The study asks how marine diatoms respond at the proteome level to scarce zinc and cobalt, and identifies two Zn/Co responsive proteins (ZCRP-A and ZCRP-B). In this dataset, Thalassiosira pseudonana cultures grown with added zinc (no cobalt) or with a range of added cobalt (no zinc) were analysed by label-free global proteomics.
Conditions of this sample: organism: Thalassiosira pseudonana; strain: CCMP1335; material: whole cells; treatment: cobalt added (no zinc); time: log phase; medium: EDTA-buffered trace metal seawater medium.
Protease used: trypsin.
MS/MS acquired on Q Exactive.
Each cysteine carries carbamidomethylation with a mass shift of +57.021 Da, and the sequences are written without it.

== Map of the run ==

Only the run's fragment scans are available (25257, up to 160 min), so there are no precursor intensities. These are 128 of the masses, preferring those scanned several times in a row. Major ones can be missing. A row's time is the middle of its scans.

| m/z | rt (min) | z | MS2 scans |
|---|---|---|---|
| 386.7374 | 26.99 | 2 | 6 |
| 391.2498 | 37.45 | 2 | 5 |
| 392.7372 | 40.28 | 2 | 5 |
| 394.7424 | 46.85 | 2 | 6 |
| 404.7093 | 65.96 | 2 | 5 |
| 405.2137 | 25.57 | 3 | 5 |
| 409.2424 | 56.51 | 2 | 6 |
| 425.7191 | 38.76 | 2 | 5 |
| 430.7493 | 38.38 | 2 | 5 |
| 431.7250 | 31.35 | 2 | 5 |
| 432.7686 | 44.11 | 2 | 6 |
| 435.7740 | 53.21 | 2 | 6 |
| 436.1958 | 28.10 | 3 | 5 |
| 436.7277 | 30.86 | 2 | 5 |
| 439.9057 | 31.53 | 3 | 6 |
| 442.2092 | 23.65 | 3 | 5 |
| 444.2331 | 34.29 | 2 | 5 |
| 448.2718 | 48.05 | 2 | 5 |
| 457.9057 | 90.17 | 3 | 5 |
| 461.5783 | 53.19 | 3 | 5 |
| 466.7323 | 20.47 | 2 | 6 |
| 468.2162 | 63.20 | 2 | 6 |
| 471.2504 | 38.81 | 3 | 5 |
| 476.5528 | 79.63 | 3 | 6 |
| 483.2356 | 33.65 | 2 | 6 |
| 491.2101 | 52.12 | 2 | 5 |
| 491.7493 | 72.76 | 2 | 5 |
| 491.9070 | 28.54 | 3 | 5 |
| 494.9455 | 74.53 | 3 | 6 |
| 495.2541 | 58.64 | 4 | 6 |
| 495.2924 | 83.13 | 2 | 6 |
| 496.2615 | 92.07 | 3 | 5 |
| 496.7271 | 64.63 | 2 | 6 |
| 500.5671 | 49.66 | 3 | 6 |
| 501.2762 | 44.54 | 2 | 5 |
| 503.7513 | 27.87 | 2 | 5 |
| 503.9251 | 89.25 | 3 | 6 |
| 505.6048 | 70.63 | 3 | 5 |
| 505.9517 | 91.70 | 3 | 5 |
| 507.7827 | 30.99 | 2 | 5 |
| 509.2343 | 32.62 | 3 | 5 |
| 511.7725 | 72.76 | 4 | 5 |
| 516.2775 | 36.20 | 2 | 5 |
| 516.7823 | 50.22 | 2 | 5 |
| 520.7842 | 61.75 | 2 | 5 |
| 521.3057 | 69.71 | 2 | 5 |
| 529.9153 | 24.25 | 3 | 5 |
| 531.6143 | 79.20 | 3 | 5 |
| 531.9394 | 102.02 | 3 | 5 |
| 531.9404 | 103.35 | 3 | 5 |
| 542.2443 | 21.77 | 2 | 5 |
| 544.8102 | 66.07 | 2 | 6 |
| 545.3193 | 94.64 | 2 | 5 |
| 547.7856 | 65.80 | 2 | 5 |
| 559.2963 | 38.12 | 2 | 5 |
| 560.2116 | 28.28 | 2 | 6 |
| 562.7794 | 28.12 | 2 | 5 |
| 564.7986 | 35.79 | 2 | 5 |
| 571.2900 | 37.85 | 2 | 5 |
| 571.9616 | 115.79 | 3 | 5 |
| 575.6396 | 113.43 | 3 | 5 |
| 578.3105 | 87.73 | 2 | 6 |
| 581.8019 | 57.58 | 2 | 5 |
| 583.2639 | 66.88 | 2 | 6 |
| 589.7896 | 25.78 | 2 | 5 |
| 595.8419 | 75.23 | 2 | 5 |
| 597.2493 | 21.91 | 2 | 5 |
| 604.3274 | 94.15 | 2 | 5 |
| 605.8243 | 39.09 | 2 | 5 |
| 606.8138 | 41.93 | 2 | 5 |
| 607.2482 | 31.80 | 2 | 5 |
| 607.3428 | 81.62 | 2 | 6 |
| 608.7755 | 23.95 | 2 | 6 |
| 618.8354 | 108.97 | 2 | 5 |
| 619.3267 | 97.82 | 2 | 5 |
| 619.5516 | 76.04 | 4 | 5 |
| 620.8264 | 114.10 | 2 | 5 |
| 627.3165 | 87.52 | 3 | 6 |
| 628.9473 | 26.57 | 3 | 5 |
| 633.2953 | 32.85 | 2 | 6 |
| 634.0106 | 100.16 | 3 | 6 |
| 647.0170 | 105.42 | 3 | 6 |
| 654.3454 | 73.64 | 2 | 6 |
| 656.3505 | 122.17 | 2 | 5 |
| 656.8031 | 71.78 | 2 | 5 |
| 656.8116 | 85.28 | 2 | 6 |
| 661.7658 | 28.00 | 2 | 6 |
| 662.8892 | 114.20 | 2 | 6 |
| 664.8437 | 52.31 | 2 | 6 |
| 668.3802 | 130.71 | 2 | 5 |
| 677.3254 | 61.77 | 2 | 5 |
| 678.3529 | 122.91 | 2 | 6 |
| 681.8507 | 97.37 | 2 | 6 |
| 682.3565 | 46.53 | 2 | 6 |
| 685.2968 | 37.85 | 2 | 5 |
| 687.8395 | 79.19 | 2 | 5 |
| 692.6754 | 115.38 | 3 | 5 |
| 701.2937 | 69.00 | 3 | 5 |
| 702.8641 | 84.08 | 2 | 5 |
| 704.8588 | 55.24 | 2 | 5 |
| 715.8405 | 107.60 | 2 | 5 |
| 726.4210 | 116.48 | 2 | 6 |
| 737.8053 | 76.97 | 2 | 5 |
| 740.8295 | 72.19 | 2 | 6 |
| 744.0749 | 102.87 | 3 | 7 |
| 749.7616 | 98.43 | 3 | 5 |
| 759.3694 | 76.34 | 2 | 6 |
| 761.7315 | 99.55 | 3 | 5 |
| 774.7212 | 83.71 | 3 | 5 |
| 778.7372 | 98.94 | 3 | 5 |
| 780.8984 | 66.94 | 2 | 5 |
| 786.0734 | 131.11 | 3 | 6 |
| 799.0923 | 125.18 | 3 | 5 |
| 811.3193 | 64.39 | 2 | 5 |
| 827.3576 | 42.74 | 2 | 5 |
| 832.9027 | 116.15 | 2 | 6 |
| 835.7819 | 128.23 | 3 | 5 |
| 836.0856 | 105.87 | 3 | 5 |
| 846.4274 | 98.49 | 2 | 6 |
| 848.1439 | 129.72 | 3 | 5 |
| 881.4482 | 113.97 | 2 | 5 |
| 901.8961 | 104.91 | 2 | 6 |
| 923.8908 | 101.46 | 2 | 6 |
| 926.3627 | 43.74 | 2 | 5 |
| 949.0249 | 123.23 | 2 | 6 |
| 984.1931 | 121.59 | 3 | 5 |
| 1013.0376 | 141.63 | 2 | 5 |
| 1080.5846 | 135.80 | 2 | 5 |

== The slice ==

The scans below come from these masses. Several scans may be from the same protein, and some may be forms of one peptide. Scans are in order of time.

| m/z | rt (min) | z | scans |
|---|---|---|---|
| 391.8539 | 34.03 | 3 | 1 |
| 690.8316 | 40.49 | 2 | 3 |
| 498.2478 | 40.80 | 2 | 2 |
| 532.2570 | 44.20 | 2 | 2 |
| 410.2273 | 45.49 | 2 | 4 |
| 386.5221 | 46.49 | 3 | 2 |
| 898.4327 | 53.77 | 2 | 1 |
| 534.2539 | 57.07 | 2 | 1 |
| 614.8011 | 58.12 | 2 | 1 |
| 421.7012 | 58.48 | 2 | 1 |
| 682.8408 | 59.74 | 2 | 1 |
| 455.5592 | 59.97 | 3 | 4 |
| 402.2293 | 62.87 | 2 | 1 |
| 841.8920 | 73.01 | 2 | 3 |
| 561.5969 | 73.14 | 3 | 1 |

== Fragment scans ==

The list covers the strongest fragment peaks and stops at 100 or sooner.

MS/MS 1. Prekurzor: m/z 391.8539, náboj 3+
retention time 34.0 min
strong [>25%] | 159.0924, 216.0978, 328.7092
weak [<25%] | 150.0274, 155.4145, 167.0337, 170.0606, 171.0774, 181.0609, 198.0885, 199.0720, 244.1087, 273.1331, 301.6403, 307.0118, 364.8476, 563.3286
What each peak is:
  159.0924 imm. W
  198.0885 b_2-H2O
  199.0720 b_2-NH3
  216.0978 b_2
  244.1087 int. WG
  273.1331 y_4^2+
  301.6403 y_5^2+
Peptide: TNWGIGHNM[+15.9949]K (confidence 90%)
Protein: Photosystem I P700 chlorophyll a apoprotein A1 (psaA, A0T0M8, Thalassiosira pseudonana)

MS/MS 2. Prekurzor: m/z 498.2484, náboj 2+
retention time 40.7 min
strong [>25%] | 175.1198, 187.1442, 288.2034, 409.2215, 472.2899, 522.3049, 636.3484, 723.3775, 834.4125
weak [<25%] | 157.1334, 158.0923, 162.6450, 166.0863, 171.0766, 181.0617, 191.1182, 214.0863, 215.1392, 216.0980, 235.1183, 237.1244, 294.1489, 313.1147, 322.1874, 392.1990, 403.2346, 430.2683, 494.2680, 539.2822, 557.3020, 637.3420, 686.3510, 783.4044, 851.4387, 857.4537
What each peak is:
  158.0923 y_1-NH3
  175.1198 y_1
  216.0980 int. SQ
  322.1874 y_2
  392.1990 y_3-NH3
  409.2215 y_3
  522.3049 y_4
  636.3484 y_5
  723.3775 y_6
  834.4125 y_7-NH3
  851.4387 y_7
Peptide: GSQSNLSFR (confidence 99%)
Protein: Threonine synthase (THAPSDRAFT_269704, B8CBR8, Thalassiosira pseudonana)

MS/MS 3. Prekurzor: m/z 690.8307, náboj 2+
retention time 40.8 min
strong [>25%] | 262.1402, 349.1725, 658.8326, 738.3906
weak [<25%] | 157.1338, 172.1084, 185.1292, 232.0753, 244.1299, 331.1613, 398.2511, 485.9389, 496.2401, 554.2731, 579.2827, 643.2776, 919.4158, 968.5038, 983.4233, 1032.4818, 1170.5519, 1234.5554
What each peak is:
  157.1338 a_2
  185.1292 b_2
  244.1299 y_2-H2O
  262.1402 y_2
  331.1613 y_3-H2O
  349.1725 y_3
  398.2511 b_4
  496.2401 y_4
  579.2827 y_5-CH4SO
  643.2776 y_5
  658.8326 parent-CH4SO^2+
  738.3906 b_7
  919.4158 y_8-CH4SO
  983.4233 y_8
  1170.5519 b_11-CH4SO
  1234.5554 b_11
Peptide: ALGRPQDM[+15.9949]FSDK (confidence 99%)
Protein: Photosystem I P700 chlorophyll a apoprotein A1 (psaA, A0T0M8, Thalassiosira pseudonana)

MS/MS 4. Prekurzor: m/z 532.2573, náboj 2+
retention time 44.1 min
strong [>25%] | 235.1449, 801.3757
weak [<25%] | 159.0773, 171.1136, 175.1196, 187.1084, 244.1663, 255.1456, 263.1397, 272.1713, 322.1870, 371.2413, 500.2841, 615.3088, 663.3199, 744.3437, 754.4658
What each peak is:
  175.1196 y_1
  235.1449 a_2
  255.1456 y_2-NH3
  263.1397 b_2
  272.1713 y_2
  371.2413 y_3
  500.2841 y_4
  615.3088 y_5
  801.3757 y_7
Peptide: YVGEDEVPR (confidence 99%)
Protein: Threonine synthase (THAPSDRAFT_269704, B8CBR8, Thalassiosira pseudonana)

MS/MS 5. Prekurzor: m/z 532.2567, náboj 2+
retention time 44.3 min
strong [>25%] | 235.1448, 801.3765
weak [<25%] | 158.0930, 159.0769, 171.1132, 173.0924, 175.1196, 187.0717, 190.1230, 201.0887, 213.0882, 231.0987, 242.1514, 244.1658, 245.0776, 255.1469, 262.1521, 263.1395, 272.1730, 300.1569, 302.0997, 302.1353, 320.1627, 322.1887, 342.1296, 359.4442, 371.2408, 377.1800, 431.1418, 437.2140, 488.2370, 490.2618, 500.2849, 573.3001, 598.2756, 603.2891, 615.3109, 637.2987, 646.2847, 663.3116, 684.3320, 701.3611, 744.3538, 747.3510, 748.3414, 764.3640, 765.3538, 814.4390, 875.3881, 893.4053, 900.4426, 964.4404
Same precursor as scan 4 and at about the same time. Shared peaks include that scan's b_2, y_1, y_2, y_3, y_4, y_5 and y_7.
What each peak is:
  158.0930 y_1-NH3
  159.0769 int. GE-CO
  175.1196 y_1
  187.0717 int. GE
  235.1448 a_2
  245.0776 int. ED
  255.1469 y_2-NH3
  263.1395 b_2
  272.1730 y_2
  302.0997 int. GED
  320.1627 b_3
  371.2408 y_3
  431.1418 int. GEDE
  500.2849 y_4
  615.3109 y_5
  744.3538 y_6
  801.3765 y_7
  900.4426 y_8
Peptide: YVGEDEVPR (confidence 99%)
Protein: Threonine synthase (THAPSDRAFT_269704, B8CBR8, Thalassiosira pseudonana)

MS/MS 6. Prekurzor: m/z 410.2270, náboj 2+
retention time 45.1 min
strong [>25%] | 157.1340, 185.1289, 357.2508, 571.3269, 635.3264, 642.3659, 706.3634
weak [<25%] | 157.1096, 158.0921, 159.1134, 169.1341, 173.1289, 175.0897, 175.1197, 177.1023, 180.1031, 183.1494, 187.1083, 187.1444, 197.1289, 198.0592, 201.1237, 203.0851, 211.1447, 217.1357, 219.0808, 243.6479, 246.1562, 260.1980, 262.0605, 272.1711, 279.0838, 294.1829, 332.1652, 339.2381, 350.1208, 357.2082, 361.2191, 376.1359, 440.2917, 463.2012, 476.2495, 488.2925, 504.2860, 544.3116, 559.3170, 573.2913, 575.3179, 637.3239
What each peak is:
  157.1340 a_2
  183.1494 int. PI-CO
  185.1289 b_2
  211.1447 int. PI
  219.0808 int. AM[+15.9949]
  260.1980 y_2
  279.0838 int. M[+15.9949]M
  332.1652 b_3
  339.2381 y_3-H2O
  350.1208 int. AM[+15.9949]M
  357.2508 y_3
  376.1359 int. M[+15.9949]MP
  463.2012 b_4
  488.2925 y_4
  571.3269 y_5-CH4SO
  635.3264 y_5
  642.3659 y_6-CH4SO
  706.3634 y_6
Peptide: IAM[+15.9949]MPIK (confidence 75%); or IAMM[+15.9949]PIK (confidence 25%)
The doubt is over which residue is modified.
Protein: Photosystem I P700 chlorophyll a apoprotein A1 (psaA, A0T0M8, Thalassiosira pseudonana)

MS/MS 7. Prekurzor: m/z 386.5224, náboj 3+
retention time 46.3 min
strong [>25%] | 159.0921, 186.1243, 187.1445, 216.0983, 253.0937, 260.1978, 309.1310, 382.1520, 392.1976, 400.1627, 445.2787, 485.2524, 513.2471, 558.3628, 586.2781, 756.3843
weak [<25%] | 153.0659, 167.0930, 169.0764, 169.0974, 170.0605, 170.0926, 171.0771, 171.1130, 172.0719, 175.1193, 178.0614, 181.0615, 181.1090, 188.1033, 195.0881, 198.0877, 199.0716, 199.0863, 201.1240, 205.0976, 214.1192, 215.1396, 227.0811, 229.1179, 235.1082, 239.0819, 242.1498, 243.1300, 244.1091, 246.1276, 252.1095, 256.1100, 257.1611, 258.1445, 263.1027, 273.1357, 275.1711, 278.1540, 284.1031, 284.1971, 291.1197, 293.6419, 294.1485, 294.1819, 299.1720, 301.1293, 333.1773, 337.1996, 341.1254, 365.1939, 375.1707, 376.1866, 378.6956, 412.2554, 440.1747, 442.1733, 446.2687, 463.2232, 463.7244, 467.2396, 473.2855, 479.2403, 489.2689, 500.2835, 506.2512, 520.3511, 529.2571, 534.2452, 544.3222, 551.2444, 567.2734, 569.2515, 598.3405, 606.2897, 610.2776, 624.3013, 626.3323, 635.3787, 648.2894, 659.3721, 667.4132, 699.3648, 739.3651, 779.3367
What each peak is:
  159.0921 imm. W
  188.1033 a_2
  198.0877 b_2-H2O
  199.0716 b_2-NH3
  216.0983 b_2
  278.1540 y_2
  293.6419 y_5^2+
  309.1310 int. GHN
  365.1939 int. GIGH
  375.1707 y_3-NH3
  378.6956 y_7^2+
  392.1976 y_3
  440.1747 int. GHNM
  442.1733 b_4-NH3
  463.2232 y_8-NH3^2+
  529.2571 y_4
  569.2515 y_5-NH3
  586.2781 y_5
  699.3648 y_6
  756.3843 y_7
Peptide: TNWGIGHNMK (confidence 99%)
Protein: Photosystem I P700 chlorophyll a apoprotein A1 (psaA, A0T0M8, Thalassiosira pseudonana)

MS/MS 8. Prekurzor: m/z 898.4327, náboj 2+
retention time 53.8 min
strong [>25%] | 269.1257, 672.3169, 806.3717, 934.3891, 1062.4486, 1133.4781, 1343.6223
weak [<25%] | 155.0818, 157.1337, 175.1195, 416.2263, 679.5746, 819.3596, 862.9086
What each peak is:
  155.0818 int. PG
  157.1337 a_2
  175.1195 y_1
  269.1257 int. PGN
  416.2263 y_4
  672.3169 y_13^2+
  806.3717 y_16^2+
  819.3596 y_8
  862.9086 y_17^2+
  934.3891 y_9
  1062.4486 y_10
  1133.4781 y_11
  1343.6223 y_13
Peptide: ALPGNPIAQDSNSDGSPR (confidence 99%)
Protein: ATP sulfurylase (THAPSDRAFT_269714, B8CBW8, Thalassiosira pseudonana)

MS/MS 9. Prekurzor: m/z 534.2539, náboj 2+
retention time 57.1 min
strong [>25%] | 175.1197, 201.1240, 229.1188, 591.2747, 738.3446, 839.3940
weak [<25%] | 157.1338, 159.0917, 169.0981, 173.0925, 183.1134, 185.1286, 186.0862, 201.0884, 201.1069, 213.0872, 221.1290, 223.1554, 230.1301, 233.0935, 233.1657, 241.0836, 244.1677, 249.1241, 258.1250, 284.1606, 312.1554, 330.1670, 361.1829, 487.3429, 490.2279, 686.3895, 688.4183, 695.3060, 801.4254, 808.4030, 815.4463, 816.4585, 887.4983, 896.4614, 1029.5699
What each peak is:
  173.0925 int. EA-CO
  175.1197 y_1
  201.0884 int. EA
  201.1240 a_2
  221.1290 int. TF-CO
  229.1188 b_2
  249.1241 int. TF
  312.1554 b_3-H2O
  330.1670 b_3
  361.1829 y_3
  490.2279 y_4
  591.2747 y_5
  738.3446 y_6
  839.3940 y_7
Peptide: DLTFTEADR (confidence 99%)
Protein: ATP sulfurylase (THAPSDRAFT_269714, B8CBW8, Thalassiosira pseudonana)

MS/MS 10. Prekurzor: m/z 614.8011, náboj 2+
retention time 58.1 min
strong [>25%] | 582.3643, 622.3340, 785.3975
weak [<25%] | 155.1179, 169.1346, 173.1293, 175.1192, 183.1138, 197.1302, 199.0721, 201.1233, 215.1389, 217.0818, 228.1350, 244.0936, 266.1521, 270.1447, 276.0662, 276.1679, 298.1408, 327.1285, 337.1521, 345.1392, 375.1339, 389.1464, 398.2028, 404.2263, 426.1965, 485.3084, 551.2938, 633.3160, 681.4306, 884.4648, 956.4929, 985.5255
What each peak is:
  173.1293 int. TV-CO
  175.1192 y_1
  183.1138 int. TV-H2O
  199.0721 int. DT-H2O
  201.1233 int. TV
  217.0818 int. DT
  244.0936 b_3
  276.1679 y_2
  327.1285 b_4-H2O
  345.1392 b_4
  404.2263 y_3
  426.1965 b_5-H2O
  551.2938 y_4
  622.3340 y_5
  785.3975 y_6
  884.4648 y_7
Peptide: GADTVYAFQTR (confidence 99%)
Protein: ATP sulfurylase (THAPSDRAFT_269714, B8CBW8, Thalassiosira pseudonana)
Likely interfering peptide: ASICDVPPAGLK/2 at m/z 614.32, with y_5 485.3084, y_6 582.3643, y_7 681.4306, y_9 956.4929

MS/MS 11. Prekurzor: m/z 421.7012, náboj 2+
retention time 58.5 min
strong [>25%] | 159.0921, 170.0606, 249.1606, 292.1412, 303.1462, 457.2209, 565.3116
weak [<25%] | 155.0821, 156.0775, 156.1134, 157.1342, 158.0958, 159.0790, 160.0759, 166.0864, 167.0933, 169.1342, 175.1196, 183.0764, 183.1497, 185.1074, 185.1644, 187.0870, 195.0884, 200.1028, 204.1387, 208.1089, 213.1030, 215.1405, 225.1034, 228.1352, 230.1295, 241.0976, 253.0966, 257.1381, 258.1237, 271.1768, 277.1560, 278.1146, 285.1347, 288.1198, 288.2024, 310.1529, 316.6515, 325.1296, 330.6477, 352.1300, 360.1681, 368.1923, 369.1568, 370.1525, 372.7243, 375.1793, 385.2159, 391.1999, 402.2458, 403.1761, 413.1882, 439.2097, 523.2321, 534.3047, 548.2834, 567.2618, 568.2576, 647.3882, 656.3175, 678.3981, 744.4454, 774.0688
What each peak is:
  159.0921 imm. W
  166.0864 y_1
  230.1295 a_2
  258.1237 b_2
  285.1347 y_2-H2O
  292.1412 int. PGH
  303.1462 y_2
  330.6477 b_6-NH3^2+
  360.1681 y_3
  369.1568 b_3-NH3
  413.1882 parent-NH3^2+
  439.2097 y_4-H2O
  457.2209 y_4
  523.2321 b_5-NH3
  568.2576 y_5-NH3
  656.3175 y_6
Peptide: WAQPGHF (confidence 99%)
Protein: Photosystem I P700 chlorophyll a apoprotein A1 (psaA, A0T0M8, Thalassiosira pseudonana)

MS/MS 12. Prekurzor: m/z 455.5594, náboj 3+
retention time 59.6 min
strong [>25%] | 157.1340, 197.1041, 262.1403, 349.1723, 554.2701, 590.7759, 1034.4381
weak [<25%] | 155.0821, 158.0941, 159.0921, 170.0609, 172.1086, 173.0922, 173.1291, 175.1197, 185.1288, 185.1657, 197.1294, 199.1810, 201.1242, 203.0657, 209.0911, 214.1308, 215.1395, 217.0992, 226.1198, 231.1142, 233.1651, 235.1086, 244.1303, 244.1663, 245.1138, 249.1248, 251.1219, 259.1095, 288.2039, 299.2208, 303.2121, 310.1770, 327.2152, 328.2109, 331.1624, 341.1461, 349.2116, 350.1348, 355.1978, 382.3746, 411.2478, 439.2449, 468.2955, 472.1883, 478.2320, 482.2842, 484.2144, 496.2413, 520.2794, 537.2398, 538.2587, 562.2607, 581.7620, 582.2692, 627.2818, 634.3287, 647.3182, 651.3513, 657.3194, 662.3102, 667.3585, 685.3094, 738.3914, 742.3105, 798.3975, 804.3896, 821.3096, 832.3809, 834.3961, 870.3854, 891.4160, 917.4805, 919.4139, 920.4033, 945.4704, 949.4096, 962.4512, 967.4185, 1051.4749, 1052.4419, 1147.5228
Relative to scan 3, the neutral mass is about 15.99 Da lighter. The peaks in common include that scan's b_2, b_7, y_2, y_3 and y_4. Shifted by that mass: that scan's y_5 to 627.2818, y_8 to 967.4185.
What each peak is:
  157.1340 a_2
  185.1288 b_2
  203.0657 int. SD
  214.1308 int. GR
  217.0992 int. FS-H2O
  226.1198 int. PQ
  235.1086 int. FS
  244.1303 y_2-H2O
  245.1138 y_2-NH3
  262.1403 y_2
  327.2152 int. LGR
  331.1624 y_3-H2O
  341.1461 int. PQD
  349.1723 y_3
  350.1348 int. FSD
  439.2449 int. GRPQ
  472.1883 int. PQDM
  478.2320 y_4-H2O
  484.2144 y_8^2+
  496.2413 y_4
  562.2607 y_9^2+
  590.7759 y_10^2+
  627.2818 y_5
  647.3182 y_11^2+
  738.3914 b_7
  742.3105 y_6
  949.4096 y_8-H2O
  967.4185 y_8
Peptide: ALGRPQDMFSDK (confidence 99%)
Protein: Photosystem I P700 chlorophyll a apoprotein A1 (psaA, A0T0M8, Thalassiosira pseudonana)

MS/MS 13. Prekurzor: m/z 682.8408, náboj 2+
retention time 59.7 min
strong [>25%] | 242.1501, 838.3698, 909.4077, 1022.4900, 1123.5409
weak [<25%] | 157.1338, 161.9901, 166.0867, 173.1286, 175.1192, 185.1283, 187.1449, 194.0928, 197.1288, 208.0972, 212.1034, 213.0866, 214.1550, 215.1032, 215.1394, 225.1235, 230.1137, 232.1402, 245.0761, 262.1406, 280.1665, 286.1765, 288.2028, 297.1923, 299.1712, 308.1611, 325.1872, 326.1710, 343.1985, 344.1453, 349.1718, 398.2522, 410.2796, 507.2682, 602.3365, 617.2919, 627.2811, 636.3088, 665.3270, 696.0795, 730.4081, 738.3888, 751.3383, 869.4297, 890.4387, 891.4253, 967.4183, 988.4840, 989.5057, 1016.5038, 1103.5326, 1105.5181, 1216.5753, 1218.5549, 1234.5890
The same neutral mass as scan 12, in a different charge state and at about the same time. Shared peaks include that scan's b_2, b_7, y_2, y_3, y_5 and y_8.
What each peak is:
  157.1338 a_2
  185.1283 b_2
  214.1550 a_3
  242.1501 b_3
  262.1406 y_2
  349.1718 y_3
  398.2522 b_4
  627.2811 y_5
  738.3888 b_7
  869.4297 b_8
  967.4183 y_8
  1016.5038 b_9
  1103.5326 b_10
  1105.5181 y_9-H2O
  1218.5549 b_11
Peptide: ALGRPQDMFSDK (confidence 90%)
Protein: Photosystem I P700 chlorophyll a apoprotein A1 (psaA, A0T0M8, Thalassiosira pseudonana)

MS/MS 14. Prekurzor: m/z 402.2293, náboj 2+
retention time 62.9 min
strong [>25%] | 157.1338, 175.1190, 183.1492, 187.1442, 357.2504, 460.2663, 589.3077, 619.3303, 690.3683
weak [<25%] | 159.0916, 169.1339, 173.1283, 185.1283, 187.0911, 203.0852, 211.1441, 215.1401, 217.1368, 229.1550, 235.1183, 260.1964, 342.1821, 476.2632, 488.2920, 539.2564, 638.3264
What each peak is:
  157.1338 a_2
  183.1492 int. PI-CO
  185.1283 b_2
  203.0852 int. AM
  211.1441 int. PI
  260.1964 y_2
  342.1821 int. MPI
  357.2504 y_3
  488.2920 y_4
  619.3303 y_5
  690.3683 y_6
Peptide: IAMMPIK (confidence 99%)
Protein: Photosystem I P700 chlorophyll a apoprotein A1 (psaA, A0T0M8, Thalassiosira pseudonana)

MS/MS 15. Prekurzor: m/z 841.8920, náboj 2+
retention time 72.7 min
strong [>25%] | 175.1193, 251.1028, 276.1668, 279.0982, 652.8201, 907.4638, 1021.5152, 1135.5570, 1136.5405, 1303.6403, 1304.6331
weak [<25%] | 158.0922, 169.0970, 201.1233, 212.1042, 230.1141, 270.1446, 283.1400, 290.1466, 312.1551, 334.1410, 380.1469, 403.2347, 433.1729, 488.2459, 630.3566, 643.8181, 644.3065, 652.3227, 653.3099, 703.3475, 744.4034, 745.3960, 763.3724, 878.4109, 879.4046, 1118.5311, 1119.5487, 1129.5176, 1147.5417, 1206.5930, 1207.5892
What each peak is:
  158.0922 y_1-NH3
  169.0970 int. PA
  175.1193 y_1
  251.1028 a_2
  270.1446 int. TPA
  279.0982 b_2
  283.1400 int. PAN
  290.1466 y_2
  380.1469 b_3
  403.2347 y_3
  630.3566 y_5
  643.8181 y_11-NH3^2+
  652.3227 y_11^2+
  652.8201 y_11^2+ 13C
  744.4034 y_6
  907.4638 y_7
  1021.5152 y_8
  1118.5311 y_9-NH3
  1135.5570 y_9
  1206.5930 y_10
  1207.5892 y_10 13C
  1303.6403 y_11
  1304.6331 y_11 13C
Peptide: DYTPANNYNNLLDR (confidence 99%)
Protein: Photosystem I P700 chlorophyll a apoprotein A1 (psaA, A0T0M8, Thalassiosira pseudonana)

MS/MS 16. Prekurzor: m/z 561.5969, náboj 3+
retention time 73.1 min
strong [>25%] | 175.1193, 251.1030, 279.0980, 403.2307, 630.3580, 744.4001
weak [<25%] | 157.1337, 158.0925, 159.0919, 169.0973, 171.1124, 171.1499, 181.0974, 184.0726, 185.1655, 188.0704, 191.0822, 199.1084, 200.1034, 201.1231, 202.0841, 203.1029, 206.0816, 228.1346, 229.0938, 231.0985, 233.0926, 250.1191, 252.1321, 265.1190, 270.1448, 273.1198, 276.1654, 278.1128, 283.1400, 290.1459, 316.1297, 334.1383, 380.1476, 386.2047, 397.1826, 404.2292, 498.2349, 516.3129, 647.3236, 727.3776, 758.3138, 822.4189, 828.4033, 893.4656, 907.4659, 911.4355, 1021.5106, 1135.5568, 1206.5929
The same neutral mass as scan 15, at another charge and at about the same time. Recurring here: that scan's y_2, y_3, y_5, y_6, y_7, y_8, y_9 and y_10.
What each peak is:
  158.0925 y_1-NH3
  169.0973 int. PA
  171.1124 int. TP-CO
  175.1193 y_1
  181.0974 int. TP-H2O
  199.1084 int. TP
  228.1346 int. NL
  229.0938 int. NN
  250.1191 int. NY-CO
  251.1030 a_2
  265.1190 int. YT
  270.1448 int. TPA
  273.1198 y_2-NH3
  278.1128 int. NY
  279.0980 b_2
  283.1400 int. PAN
  290.1459 y_2
  380.1476 b_3
  386.2047 y_3-NH3
  397.1826 int. PANN
  403.2307 y_3
  516.3129 y_4
  630.3580 y_5
  727.3776 y_6-NH3
  744.4001 y_6
  758.3138 b_7-H2O
  907.4659 y_7
  1021.5106 y_8
  1135.5568 y_9
  1206.5929 y_10
Peptide: DYTPANNYNNLLDR (confidence 99%)
Protein: Photosystem I P700 chlorophyll a apoprotein A1 (psaA, A0T0M8, Thalassiosira pseudonana)

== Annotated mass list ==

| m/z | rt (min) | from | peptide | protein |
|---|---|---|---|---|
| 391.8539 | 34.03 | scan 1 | TNWGIGHNM[+15.9949]K | psaA |
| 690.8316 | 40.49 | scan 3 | ALGRPQDM[+15.9949]FSDK | psaA |
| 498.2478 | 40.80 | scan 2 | GSQSNLSFR | Threonine synthase (B8CBR8) |
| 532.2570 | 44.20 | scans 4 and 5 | YVGEDEVPR | Threonine synthase (B8CBR8) |
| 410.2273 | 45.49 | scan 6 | IAM[+15.9949]MPIK (site uncertain) | psaA |
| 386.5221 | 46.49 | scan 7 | TNWGIGHNMK | psaA |
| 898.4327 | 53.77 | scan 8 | ALPGNPIAQDSNSDGSPR | ATP sulfurylase (B8CBW8) |
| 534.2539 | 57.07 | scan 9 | DLTFTEADR | ATP sulfurylase (B8CBW8) |
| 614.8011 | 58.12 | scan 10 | GADTVYAFQTR | ATP sulfurylase (B8CBW8) |
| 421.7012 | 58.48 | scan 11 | WAQPGHF | psaA |
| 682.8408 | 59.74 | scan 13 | ALGRPQDMFSDK | psaA |
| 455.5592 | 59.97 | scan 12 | ALGRPQDMFSDK | psaA |
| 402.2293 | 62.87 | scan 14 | IAMMPIK | psaA |
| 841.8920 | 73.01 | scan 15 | DYTPANNYNNLLDR | psaA |
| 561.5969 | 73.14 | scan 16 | DYTPANNYNNLLDR | psaA |

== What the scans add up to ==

- Scans 1, 3, 6, 7, 11, 12, 13, 14, 15 and 16: 5 peptides of Photosystem I P700 chlorophyll a apoprotein A1 (psaA, A0T0M8, Thalassiosira pseudonana). These scans cover residues 29-35, 314-323, 416-429, 464-475 and 521-527 of its 752 residues.
- Scans 2, 4 and 5: 2 peptides of Threonine synthase (THAPSDRAFT_269704, B8CBR8, Thalassiosira pseudonana). These scans cover residues 13-21 and 67-75 of its 509 residues.
- Scans 8, 9 and 10: 3 peptides of ATP sulfurylase (THAPSDRAFT_269714, B8CBW8, Thalassiosira pseudonana). These scans cover residues 197-205, 500-510 and 783-800 of its 968 residues.